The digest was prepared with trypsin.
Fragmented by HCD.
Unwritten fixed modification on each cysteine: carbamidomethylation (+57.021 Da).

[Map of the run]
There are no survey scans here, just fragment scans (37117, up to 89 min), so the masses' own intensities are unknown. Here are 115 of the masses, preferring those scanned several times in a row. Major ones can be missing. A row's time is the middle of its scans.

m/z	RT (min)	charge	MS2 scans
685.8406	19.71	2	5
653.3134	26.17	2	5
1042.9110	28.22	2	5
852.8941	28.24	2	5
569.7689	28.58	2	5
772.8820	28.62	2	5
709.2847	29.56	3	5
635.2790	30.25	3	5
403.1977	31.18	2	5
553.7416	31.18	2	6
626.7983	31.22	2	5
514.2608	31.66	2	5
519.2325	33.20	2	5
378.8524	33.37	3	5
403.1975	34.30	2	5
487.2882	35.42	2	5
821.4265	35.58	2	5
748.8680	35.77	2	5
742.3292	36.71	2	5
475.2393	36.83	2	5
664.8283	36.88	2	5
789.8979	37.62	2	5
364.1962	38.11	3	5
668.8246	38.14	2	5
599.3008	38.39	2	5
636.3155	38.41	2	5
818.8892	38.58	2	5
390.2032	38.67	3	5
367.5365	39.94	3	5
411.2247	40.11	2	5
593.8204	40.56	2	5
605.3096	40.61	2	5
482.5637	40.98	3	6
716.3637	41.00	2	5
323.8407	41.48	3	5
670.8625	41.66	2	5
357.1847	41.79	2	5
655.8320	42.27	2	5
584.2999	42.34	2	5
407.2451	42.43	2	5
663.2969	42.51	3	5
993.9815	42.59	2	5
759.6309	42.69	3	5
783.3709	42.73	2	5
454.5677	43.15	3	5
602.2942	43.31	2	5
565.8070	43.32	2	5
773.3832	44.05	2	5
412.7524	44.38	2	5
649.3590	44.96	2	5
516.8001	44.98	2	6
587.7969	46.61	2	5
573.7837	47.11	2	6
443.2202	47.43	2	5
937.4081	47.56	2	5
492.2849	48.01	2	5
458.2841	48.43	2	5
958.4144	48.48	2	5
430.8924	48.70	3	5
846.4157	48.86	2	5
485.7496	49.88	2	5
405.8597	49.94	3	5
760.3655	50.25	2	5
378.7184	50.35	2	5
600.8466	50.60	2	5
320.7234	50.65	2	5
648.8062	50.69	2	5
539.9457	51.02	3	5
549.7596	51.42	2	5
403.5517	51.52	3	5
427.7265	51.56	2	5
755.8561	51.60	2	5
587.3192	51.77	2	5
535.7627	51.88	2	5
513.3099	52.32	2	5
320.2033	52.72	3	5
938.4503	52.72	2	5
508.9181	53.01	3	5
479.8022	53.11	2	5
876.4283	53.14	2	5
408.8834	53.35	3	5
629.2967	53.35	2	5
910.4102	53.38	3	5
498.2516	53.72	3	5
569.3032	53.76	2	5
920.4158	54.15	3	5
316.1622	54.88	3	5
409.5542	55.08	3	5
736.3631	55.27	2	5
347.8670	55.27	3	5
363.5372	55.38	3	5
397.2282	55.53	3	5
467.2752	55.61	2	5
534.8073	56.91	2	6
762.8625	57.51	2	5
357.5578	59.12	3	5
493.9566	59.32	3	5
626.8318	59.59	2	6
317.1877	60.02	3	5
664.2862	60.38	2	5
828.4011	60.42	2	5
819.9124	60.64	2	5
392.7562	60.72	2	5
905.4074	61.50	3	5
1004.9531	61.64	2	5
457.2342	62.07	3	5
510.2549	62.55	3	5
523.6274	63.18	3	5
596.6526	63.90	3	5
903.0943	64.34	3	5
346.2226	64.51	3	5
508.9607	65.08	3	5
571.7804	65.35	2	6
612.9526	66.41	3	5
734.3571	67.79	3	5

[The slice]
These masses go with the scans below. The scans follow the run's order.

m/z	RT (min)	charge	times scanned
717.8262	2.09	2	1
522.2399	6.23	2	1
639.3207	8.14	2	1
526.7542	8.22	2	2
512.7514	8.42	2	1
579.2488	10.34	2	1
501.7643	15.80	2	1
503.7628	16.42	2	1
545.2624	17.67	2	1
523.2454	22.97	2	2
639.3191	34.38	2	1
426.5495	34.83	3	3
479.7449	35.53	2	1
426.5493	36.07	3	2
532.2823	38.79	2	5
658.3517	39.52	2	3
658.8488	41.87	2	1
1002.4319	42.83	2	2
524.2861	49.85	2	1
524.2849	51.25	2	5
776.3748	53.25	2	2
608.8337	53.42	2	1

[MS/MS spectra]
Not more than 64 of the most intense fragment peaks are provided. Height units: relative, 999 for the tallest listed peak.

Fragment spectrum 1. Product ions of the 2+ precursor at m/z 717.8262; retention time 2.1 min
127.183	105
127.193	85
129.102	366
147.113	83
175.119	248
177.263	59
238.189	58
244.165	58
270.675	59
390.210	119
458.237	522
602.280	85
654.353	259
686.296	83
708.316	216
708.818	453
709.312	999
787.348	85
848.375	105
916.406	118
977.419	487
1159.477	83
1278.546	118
Peak identities: y1 (175.119); y3 (390.210); y7 (848.375); y8 (977.419); y11 (1278.546); b4 (458.237); b8 (916.406); b10 (1159.477); prec-H2O++ (708.818); prec-NH3++ (709.312)
Best match: RSVDEAEEENTR - high

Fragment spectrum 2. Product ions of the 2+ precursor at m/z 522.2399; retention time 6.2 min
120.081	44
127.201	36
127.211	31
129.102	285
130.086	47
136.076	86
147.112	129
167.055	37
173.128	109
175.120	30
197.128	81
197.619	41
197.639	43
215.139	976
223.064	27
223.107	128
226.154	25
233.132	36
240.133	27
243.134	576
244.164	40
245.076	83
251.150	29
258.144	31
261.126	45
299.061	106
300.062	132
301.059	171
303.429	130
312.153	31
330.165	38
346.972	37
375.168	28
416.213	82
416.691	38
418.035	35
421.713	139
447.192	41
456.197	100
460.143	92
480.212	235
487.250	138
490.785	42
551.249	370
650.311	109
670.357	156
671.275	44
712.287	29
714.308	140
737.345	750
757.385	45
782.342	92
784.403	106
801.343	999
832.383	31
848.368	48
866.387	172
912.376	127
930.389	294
Peak identities: y1 (147.112); y4 (480.212); y5 (551.249); y6 (714.308); y7 (801.343); y8 (930.389); b2 (243.134); b3 (330.165); y1-H2O (129.102); y1-NH3 (130.086); y2-H2O (258.144); y4-CH4SO (416.213); y5-CH4SO (487.250); y6-CH4SO (650.311); y7-CH4SO (737.345); y8-CH4SO (866.387); y8-H2O (912.376); b3-H2O (312.153); a2 (215.139); imm Y (136.076)
Best match: IESYAGM(+15.99)EK - fairly high

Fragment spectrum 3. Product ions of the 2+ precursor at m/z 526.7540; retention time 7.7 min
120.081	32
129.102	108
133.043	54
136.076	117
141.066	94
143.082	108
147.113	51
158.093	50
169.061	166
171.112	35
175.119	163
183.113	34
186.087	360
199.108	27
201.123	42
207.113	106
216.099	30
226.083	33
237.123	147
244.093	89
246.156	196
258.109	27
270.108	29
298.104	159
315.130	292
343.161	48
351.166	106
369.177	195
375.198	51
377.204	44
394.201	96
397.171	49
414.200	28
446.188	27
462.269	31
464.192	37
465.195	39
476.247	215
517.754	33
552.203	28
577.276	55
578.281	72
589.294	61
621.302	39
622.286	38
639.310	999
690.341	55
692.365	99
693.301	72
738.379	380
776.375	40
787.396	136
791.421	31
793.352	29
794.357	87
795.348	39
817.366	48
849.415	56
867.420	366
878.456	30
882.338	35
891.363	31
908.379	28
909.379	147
Peak identities: y1 (175.119); y5 (589.294); y6 (690.341); y7 (787.396); y7++ (394.201); y1-NH3 (158.093); a2 (237.123); imm Y (136.076)
Best match: TYPTSTPER via the M+1 peak - low

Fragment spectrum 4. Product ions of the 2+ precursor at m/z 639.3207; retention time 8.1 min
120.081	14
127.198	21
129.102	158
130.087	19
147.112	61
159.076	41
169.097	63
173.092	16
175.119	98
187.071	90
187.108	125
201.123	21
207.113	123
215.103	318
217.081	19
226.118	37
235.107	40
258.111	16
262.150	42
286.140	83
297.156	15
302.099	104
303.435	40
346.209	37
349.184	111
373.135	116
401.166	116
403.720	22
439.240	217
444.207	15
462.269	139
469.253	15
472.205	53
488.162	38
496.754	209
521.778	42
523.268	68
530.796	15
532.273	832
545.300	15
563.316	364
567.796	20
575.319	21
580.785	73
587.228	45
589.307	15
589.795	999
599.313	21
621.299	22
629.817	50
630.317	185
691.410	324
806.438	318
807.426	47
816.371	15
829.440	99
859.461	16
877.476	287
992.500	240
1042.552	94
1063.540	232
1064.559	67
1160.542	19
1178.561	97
Peak identities: y1 (175.119); y2 (262.150); y3 (349.184); y4 (462.269); y5 (563.316); y6 (691.410); y6++ (346.209); y7 (806.438); y7++ (403.720); y8 (877.476); y8++ (439.240); y9 (992.500); y9++ (496.754); y10 (1063.540); y10++ (532.273); y11 (1178.561); b2 (215.103); b3 (286.140); b4 (401.166); b5 (472.205); b6 (587.228); b8 (816.371); y5-H2O (545.300); y8-H2O (859.461); y10-H2O++ (523.268); y11-H2O (1160.542); y11-H2O++ (580.785); a2 (187.108); a5 (444.207); prec-H2O++ (630.317); int. DA-CO (159.076); int. DA (187.071); int. LS (201.123); int. ADA (258.111); int. DAD (302.099); int. DADA (373.135)
Best match: VDADADKTLSSR - high

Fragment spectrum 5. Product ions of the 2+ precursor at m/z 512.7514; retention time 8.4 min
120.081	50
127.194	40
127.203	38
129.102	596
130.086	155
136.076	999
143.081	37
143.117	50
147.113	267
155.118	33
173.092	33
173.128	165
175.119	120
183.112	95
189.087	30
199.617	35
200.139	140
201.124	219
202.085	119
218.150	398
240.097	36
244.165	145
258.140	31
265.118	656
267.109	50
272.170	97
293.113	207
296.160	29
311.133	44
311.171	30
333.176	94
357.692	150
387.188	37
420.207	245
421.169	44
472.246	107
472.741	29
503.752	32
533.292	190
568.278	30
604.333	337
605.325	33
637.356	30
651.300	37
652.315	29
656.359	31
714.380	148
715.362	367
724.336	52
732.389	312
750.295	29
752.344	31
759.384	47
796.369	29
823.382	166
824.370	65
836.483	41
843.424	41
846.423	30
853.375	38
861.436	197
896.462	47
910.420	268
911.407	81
Peak identities: y1 (147.113); y2 (218.150); y3 (333.176); y4 (420.207); y5 (533.292); y6 (604.333); y7 (732.389); y8 (861.436); b2 (293.113); b3 (421.169); y1-H2O (129.102); y1-NH3 (130.086); y2-H2O (200.139); y2-NH3 (201.124); y5-H2O++ (258.140); y7-H2O (714.380); y7-NH3 (715.362); y7-H2O++ (357.692); y8-H2O (843.424); a2 (265.118); prec-H2O++ (503.752); int. ALSD (387.188); imm Y (136.076)
Best match: YEQALSDAK - high

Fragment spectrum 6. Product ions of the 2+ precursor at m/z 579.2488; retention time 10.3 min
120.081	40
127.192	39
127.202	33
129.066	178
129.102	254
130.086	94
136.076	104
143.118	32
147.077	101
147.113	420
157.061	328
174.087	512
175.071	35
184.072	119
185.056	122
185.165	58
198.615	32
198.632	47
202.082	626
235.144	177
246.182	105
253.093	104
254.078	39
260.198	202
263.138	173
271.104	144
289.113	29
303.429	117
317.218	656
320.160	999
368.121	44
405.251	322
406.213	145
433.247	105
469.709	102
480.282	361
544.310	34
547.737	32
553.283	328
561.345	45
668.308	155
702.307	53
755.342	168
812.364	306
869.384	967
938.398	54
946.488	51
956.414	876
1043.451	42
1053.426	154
Peak identities: y1 (147.113); y2 (246.182); y3 (406.213); y4 (553.283); y5 (668.308); y6 (755.342); y7 (812.364); y8 (869.384); y9 (956.414); y10 (1043.451); b2 (202.082); b3 (289.113); y1-H2O (129.102); y1-NH3 (130.086); y9-H2O (938.398); y9-H2O++ (469.709); b2-H2O (184.072); b2-NH3 (185.056); b3-H2O (271.104); a2 (174.087); int. SS-CO (147.077); int. SS-H2O (157.061); int. SS (175.071); imm F (120.081)
Best match: NSSGGSDFCVK - high

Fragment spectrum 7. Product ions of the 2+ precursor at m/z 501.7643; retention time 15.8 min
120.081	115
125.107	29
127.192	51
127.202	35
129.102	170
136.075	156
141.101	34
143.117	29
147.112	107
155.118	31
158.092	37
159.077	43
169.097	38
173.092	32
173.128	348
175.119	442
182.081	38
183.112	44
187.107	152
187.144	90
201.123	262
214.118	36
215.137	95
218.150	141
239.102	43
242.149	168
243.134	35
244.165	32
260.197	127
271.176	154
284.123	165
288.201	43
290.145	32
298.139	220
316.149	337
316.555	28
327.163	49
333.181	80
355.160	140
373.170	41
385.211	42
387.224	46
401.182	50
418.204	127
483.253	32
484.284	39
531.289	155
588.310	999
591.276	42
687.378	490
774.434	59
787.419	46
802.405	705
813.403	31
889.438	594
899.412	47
Peak identities: y1 (175.119); y2 (290.145); y3 (418.204); y4 (531.289); y5 (588.310); y6 (687.378); y7 (802.405); y8 (889.438); b2 (201.123); b3 (316.149); y1-NH3 (158.092); y3-NH3 (401.182); b2-H2O (183.112); b3-H2O (298.139); a2 (173.128); int. IQ (242.149)
Best match: LSDVGIQDR - high

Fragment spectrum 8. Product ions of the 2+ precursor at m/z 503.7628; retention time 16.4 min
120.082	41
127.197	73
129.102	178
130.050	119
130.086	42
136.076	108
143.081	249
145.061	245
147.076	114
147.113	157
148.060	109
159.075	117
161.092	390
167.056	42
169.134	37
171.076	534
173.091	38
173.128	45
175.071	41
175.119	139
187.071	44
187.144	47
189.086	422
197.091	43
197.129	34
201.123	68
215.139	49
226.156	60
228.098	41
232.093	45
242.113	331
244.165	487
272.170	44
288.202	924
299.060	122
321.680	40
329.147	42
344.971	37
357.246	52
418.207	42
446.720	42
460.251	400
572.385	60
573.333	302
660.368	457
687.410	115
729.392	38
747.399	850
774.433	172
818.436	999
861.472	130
Peak identities: y1 (175.119); y2 (288.202); y4 (460.251); y5 (573.333); y6 (660.368); y7 (747.399); y8 (818.436); b2 (189.086); y6-H2O++ (321.680); y7-H2O (729.392); b2-H2O (171.076); b3-H2O (242.113); b4-H2O (329.147); a2 (161.092); int. SS-CO (147.076); int. AS (159.075); int. TA (173.091); int. SL-CO (173.128); int. SS (175.071); int. SL (201.123)
Best match: STASSLGDLR - high

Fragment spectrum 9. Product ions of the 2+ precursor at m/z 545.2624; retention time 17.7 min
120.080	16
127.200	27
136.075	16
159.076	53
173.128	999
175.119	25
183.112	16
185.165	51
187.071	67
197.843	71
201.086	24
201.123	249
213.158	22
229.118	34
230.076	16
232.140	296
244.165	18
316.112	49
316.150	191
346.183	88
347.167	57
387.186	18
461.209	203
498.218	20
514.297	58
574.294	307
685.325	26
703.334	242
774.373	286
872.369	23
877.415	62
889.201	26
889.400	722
Peak identities: y1 (175.119); y2 (232.140); y3 (347.167); y4 (461.209); y5 (574.294); y6 (703.334); y7 (774.373); y8 (889.400); b2 (201.123); b3 (316.150); b4 (387.186); y6-H2O (685.325); y8-NH3 (872.369); b2-H2O (183.112); b5-H2O (498.218); a2 (173.128); int. DA-CO (159.076); int. DA (187.071); int. AE (201.086); int. LD (229.118); int. NN(+0.98) (230.076); int. DAE (316.112)
Best match: SLDAEINN(+0.98)GR - fairly high

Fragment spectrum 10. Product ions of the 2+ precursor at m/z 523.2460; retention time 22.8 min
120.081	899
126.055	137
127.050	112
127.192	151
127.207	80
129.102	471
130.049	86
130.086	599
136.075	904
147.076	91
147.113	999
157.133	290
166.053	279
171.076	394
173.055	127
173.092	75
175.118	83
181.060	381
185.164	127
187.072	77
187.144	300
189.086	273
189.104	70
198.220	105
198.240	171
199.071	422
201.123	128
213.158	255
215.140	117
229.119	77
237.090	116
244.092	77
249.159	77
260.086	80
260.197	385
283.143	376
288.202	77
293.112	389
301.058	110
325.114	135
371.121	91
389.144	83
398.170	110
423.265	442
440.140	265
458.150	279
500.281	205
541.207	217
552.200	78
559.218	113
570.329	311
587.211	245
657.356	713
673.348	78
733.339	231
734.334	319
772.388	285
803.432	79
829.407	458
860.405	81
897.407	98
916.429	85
Peak identities: y1 (147.113); y2 (260.197); y3 (423.265); y4 (570.329); y5 (657.356); y6 (772.388); y7 (829.407); y8 (916.429); y1-H2O (129.102); y1-NH3 (130.086); b2-H2O (199.071); b4-H2O (371.121); b5-H2O (458.150); a2 (189.086); int. GD (173.055); int. SGD (260.086); int. SFY (398.170); imm F (120.081); imm Y (136.075)
Best match: ESGDSFYIK - high

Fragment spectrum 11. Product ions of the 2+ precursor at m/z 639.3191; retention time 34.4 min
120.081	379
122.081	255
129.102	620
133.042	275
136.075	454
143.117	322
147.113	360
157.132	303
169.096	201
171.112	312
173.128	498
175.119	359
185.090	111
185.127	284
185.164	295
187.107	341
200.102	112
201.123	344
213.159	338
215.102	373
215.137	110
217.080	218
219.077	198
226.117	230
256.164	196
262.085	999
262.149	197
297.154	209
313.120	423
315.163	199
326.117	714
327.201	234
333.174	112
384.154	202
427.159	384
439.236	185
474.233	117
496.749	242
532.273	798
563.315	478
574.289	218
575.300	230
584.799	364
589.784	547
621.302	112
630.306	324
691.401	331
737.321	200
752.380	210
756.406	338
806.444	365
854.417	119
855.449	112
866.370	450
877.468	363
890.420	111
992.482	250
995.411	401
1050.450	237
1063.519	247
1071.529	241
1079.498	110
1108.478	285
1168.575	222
The same precursor as scan 4, but 26 min later. Recurring here: scan 4's y6, y7, y8, y8++, y9, y9++, y10 and y10++.
Peak identities: y1 (175.119); y2 (262.149); y5 (563.315); y6 (691.401); y7 (806.444); y8 (877.468); y8++ (439.236); y9 (992.482); y9++ (496.749); y10 (1063.519); y10++ (532.273); y11++ (589.784); b2 (215.102); a2 (187.107); prec-H2O++ (630.306); int. ADK (315.163)
Best match: VDADADKTLSSR - high

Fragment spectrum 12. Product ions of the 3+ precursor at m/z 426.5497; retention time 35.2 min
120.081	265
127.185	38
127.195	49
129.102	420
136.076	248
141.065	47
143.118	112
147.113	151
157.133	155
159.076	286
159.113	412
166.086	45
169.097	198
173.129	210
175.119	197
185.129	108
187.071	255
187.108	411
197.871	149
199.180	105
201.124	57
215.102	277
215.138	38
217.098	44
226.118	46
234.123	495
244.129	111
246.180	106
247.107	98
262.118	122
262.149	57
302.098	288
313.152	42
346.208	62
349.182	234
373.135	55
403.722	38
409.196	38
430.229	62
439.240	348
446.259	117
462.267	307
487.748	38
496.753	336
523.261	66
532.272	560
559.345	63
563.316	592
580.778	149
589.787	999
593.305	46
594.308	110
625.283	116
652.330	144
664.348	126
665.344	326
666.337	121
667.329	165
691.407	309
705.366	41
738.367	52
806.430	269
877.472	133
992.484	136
Same neutral mass as scan 4, at another charge, but 27 min later. Shared peaks include that scan's y6, y6++, y7, y7++, y8, y8++, y9++ and y10++.
Peak identities: y1 (175.119); y2 (262.149); y3 (349.182); y4 (462.267); y5 (563.316); y6 (691.407); y6++ (346.208); y7 (806.430); y7++ (403.722); y8 (877.472); y8++ (439.240); y9++ (496.753); y10++ (532.272); y11++ (589.787); b2 (215.102); y9-H2O++ (487.748); y10-H2O++ (523.261); y11-H2O++ (580.778); a2 (187.108); int. DA-CO (159.076); int. LS-CO (173.129); int. DA (187.071); int. LS (201.124); int. TL (215.138); int. DK (244.129); int. DAD (302.098); int. DADA (373.135)
Best match: VDADADKTLSSR - high

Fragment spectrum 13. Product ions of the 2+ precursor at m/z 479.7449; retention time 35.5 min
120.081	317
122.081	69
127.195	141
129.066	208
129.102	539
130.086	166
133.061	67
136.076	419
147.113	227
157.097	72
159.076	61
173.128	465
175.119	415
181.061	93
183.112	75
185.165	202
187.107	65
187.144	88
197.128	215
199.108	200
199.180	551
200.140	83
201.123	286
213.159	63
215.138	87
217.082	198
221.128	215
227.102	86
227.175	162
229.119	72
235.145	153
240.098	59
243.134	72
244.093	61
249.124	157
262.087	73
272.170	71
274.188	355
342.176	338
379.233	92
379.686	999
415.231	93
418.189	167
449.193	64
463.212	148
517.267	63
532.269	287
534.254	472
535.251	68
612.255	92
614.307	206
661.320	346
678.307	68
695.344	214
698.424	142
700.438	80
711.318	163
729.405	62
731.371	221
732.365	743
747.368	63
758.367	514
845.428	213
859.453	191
Peak identities: no assignments
Best match: no confident match

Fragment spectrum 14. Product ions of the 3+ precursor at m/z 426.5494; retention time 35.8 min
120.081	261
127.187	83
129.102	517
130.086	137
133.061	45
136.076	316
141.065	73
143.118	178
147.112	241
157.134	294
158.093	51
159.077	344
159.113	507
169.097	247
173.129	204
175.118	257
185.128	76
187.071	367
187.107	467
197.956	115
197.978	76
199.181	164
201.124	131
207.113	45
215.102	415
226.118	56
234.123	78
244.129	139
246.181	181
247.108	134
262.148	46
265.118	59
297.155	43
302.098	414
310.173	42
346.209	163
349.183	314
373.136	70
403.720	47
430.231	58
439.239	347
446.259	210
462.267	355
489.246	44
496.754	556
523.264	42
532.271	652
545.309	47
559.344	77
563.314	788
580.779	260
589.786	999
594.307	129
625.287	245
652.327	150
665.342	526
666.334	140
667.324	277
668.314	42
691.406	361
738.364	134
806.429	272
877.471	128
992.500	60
The same neutral mass as scan 4, at another charge, but 28 min later. Shared peaks include that scan's y6++, y7, y7++, y8, y8++, y9, y9++ and y10++.
Peak identities: y1 (175.118); y2 (262.148); y3 (349.183); y4 (462.267); y5 (563.314); y6 (691.406); y6++ (346.209); y7 (806.429); y7++ (403.720); y8 (877.471); y8++ (439.239); y9 (992.500); y9++ (496.754); y10++ (532.271); y11++ (589.786); b2 (215.102); y1-NH3 (158.093); y5-H2O (545.309); y8-H2O++ (430.231); y10-H2O++ (523.264); y11-H2O++ (580.779); a2 (187.107); int. DA-CO (159.077); int. LS-CO (173.129); int. DA (187.071); int. LS (201.124); int. DK (244.129); int. DAD (302.098); int. DADA (373.136)
Best match: VDADADKTLSSR - high

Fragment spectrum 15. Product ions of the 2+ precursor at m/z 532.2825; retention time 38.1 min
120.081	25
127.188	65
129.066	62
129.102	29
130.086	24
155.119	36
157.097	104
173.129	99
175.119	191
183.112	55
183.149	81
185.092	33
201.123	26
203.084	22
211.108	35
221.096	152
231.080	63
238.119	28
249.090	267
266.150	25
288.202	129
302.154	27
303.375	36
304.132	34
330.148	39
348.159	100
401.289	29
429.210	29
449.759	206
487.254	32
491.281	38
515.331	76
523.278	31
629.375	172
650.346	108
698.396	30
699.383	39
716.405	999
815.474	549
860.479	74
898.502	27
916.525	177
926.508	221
Peak identities: y1 (175.119); y2 (288.202); y3 (401.289); y4 (515.331); y5 (629.375); y6 (716.405); y7 (815.474); y8 (916.525); b2 (249.090); b3 (348.159); y6-H2O (698.396); y6-NH3 (699.383); y8-H2O (898.502); y8-H2O++ (449.759); b2-CH4SO (185.092); b2-H2O (231.080); b3-H2O (330.148); a2 (221.096); prec-H2O++ (523.278); int. TV-CO (173.129); int. TV-H2O (183.112); int. TV (201.123); int. SNNI (429.210)
Best match: M(+15.99)TVSNNILR - high

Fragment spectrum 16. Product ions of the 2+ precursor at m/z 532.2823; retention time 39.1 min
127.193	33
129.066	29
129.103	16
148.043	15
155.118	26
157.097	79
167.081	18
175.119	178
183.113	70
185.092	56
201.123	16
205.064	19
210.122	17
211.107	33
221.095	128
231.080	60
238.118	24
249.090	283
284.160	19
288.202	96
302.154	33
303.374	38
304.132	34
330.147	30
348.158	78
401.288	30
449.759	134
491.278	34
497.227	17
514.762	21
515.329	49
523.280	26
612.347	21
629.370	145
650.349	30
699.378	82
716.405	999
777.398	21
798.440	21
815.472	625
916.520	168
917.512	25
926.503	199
The same precursor as scan 15. Recurring here: that scan's y1, y2, y3, y4, y5, y6, y7 and y8.
Peak identities: y1 (175.119); y2 (288.202); y3 (401.288); y4 (515.329); y5 (629.370); y6 (716.405); y7 (815.472); y8 (916.520); b2 (249.090); b3 (348.158); y5-NH3 (612.347); y6-NH3 (699.378); y7-NH3 (798.440); y8-H2O++ (449.759); b2-CH4SO (185.092); b2-H2O (231.080); b3-CH4SO (284.160); b3-H2O (330.147); a2 (221.095); prec-H2O++ (523.280); int. TV-H2O (183.113); int. TV (201.123)
Best match: M(+15.99)TVSNNILR - high

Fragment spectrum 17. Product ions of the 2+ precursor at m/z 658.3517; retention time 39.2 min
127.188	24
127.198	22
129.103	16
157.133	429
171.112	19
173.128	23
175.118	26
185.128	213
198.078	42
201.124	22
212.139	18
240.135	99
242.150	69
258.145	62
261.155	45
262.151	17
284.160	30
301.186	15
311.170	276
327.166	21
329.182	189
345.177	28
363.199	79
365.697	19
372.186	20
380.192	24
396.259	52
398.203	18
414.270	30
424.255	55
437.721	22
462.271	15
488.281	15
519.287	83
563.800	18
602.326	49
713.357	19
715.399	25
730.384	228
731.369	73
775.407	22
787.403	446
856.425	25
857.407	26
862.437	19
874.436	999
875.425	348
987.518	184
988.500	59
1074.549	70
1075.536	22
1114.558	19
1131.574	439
Peak identities: y1 (175.118); y2 (262.151); y3 (363.199); y4 (462.271); y5 (519.287); y7 (730.384); y7++ (365.697); y8 (787.403); y9 (874.436); y9++ (437.721); y10 (987.518); y11 (1074.549); y12 (1131.574); b2 (185.128); b3 (242.150); b4 (329.182); y7-NH3 (713.357); y9-H2O (856.425); y9-NH3 (857.407); y12-NH3 (1114.558); b4-H2O (311.170); b5-H2O (424.255); a2 (157.133); a4 (301.186); int. IG (171.112); int. SI-CO (173.128); int. SI (201.124); int. IGS-H2O (240.135); int. IGS (258.145); int. GSIS (345.177); int. NGVT (372.186)
Best match: AIGSISGPNGVTSR - high

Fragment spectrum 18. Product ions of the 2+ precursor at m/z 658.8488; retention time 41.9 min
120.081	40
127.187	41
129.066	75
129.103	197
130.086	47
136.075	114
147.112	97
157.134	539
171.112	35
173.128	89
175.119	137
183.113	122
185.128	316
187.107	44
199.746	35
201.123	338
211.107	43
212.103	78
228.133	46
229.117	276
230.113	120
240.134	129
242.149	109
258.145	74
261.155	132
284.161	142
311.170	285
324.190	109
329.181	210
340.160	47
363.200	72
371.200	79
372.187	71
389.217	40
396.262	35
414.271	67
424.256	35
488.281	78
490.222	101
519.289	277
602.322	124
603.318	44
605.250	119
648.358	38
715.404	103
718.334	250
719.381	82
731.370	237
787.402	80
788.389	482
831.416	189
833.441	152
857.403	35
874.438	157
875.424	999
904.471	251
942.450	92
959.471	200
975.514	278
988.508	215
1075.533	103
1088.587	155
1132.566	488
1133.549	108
Compared with scan 17, the neutral mass is about 0.99 Da heavier. Shared peaks include that scan's b2, b3, b4, y1, y3 and y5. Shifted by that mass: scan 17's y7 to 731.370, y8 to 788.389, y9 to 875.424, y10 to 988.508, y11 to 1075.533.
Peak identities: y1 (175.119); y3 (363.200); y5 (519.289); y7 (731.370); y8 (788.389); y9 (875.424); y10 (988.508); y11 (1075.533); y12 (1132.566); b2 (185.128); b3 (242.149); b4 (329.181); y9-H2O (857.403); b4-H2O (311.170); b5-H2O (424.256); a2 (157.134); int. IG (171.112); int. SI-CO (173.128); int. SI-H2O (183.113); int. SI (201.123); int. IGS-H2O (240.134); int. IGS (258.145)
Best match: AIGSISGPN(+0.98)GVTSR - high

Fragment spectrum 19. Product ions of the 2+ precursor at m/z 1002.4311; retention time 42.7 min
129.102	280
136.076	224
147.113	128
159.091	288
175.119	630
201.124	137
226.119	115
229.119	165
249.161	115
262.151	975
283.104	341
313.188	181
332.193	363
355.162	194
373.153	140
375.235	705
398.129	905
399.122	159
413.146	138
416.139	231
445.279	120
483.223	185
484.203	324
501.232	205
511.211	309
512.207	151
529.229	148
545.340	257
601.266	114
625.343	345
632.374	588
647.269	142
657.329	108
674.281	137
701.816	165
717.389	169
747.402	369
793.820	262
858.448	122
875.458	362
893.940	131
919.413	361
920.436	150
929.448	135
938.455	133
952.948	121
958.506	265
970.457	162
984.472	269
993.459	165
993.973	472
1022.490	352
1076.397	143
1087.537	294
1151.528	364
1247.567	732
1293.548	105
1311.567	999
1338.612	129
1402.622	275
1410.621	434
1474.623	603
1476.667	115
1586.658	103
Peak identities: y1 (147.113); y8 (919.413); y12 (1402.622); y12++ (701.816); b2 (229.119); b5 (601.266); y1-H2O (129.102); y9-CH4SO (984.472); a2 (201.124); imm W (159.091)
Best match: VEWADPQEEPNDEVM(+15.99)AK via the M+1 peak - low

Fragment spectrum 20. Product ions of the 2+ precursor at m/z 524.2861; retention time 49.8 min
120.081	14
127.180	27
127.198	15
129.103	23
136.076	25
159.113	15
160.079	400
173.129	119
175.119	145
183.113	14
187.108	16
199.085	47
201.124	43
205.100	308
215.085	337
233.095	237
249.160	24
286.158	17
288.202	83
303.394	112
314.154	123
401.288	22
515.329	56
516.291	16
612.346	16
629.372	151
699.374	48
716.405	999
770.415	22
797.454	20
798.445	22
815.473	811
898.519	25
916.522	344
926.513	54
Against scan 16, the neutral mass is about 15.99 Da lighter. The peaks in common include that scan's y1, y2, y3, y4, y5, y6, y7 and y8. Moved by the same mass: that scan's b2 to 233.095.
Peak identities: y1 (175.119); y2 (288.202); y3 (401.288); y4 (515.329); y5 (629.372); y6 (716.405); y7 (815.473); y8 (916.522); b2 (233.095); y5-NH3 (612.346); y6-NH3 (699.374); y7-NH3 (798.445); b2-H2O (215.085); b3-H2O (314.154); a2 (205.100); int. VS-CO (159.113); int. TV-CO (173.129); int. TV-H2O (183.113); int. VS (187.108); int. TV (201.124)
Best match: MTVSNNILR - high

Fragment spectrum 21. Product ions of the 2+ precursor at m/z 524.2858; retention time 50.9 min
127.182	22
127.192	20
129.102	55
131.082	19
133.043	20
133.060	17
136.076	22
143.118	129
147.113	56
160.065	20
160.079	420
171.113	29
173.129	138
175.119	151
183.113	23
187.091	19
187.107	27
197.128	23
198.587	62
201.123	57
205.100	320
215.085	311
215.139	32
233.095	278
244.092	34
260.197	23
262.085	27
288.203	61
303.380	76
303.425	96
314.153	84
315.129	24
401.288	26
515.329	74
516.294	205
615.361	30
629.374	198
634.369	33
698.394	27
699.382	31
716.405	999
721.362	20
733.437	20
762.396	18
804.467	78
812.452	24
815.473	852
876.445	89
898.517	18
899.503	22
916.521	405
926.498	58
Same precursor as scan 20. The peaks in common include that scan's y1, y2, y3, y4, y5, y6, y7 and y8.
Peak identities: y1 (175.119); y2 (288.203); y3 (401.288); y4 (515.329); y5 (629.374); y6 (716.405); y7 (815.473); y8 (916.521); b2 (233.095); y6-H2O (698.394); y6-NH3 (699.382); y8-H2O (898.517); y8-NH3 (899.503); b2-H2O (215.085); b3-H2O (314.153); a2 (205.100); int. TV-CO (173.129); int. TV-H2O (183.113); int. VS (187.107); int. TV (201.123)
Best match: MTVSNNILR - high

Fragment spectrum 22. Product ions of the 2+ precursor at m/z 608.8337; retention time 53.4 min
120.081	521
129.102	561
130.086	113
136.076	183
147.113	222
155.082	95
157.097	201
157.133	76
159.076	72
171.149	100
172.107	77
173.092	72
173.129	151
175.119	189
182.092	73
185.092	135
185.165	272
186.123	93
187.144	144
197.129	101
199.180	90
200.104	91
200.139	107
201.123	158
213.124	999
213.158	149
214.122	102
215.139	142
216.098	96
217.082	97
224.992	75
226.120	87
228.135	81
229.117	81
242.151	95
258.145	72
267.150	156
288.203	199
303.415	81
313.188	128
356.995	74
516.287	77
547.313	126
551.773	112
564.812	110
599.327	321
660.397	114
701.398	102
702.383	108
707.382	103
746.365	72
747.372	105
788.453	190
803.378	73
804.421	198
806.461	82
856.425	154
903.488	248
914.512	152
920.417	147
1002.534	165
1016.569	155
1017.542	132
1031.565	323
Peak identities: no assignments
Best match: not identified
Some peaks fit a peptide that may have been co-isolated: QALDGAISLAEK, 2+, precursor 608.33. Ions: y1 (147.113); b2 (200.104); b3 (313.188); y5 (547.313); y6 (660.397); y8 (788.453); y10 (1016.569)

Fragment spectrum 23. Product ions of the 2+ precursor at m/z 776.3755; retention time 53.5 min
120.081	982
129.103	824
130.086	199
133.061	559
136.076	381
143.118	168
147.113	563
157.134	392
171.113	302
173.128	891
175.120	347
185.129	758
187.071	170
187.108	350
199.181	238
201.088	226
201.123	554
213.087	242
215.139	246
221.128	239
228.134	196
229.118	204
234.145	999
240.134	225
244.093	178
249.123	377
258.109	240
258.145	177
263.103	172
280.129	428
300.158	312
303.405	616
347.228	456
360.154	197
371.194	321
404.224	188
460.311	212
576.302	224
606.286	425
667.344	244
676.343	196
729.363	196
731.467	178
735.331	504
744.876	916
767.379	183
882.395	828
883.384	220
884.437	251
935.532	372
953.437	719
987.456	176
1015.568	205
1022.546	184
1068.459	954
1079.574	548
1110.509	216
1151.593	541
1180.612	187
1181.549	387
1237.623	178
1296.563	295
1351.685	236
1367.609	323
Peak identities: y1 (175.120); y3 (404.224); y5 (606.286); y6 (735.331); y7 (882.395); y8 (953.437); y9 (1068.459); y10 (1181.549); y11 (1296.563); y12 (1367.609); b2 (185.129); b4 (371.194); a2 (157.134); int. AAD (258.109); int. ADL (300.158); imm F (120.081)
Best match: IAADLDAFESDQTR - fairly high

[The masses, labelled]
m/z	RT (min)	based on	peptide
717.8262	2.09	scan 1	RSVDEAEEENTR
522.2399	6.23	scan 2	IESYAGM(+15.99)EK
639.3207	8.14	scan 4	VDADADKTLSSR
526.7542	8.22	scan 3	TYPTSTPER via the M+1 peak (uncertain)
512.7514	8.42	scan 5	YEQALSDAK
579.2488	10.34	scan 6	NSSGGSDFCVK
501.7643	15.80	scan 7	LSDVGIQDR
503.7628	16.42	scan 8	STASSLGDLR
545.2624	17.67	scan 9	SLDAEINN(+0.98)GR
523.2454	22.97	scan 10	ESGDSFYIK
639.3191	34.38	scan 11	VDADADKTLSSR
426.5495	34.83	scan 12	VDADADKTLSSR
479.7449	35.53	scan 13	unassigned
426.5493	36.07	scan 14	VDADADKTLSSR
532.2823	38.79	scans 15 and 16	M(+15.99)TVSNNILR
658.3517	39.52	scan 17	AIGSISGPNGVTSR
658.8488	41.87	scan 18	AIGSISGPN(+0.98)GVTSR
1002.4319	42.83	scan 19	VEWADPQEEPNDEVM(+15.99)AK via the M+1 peak (only a guess)
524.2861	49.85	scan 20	MTVSNNILR
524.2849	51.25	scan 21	MTVSNNILR
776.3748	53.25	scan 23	IAADLDAFESDQTR
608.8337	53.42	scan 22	unassigned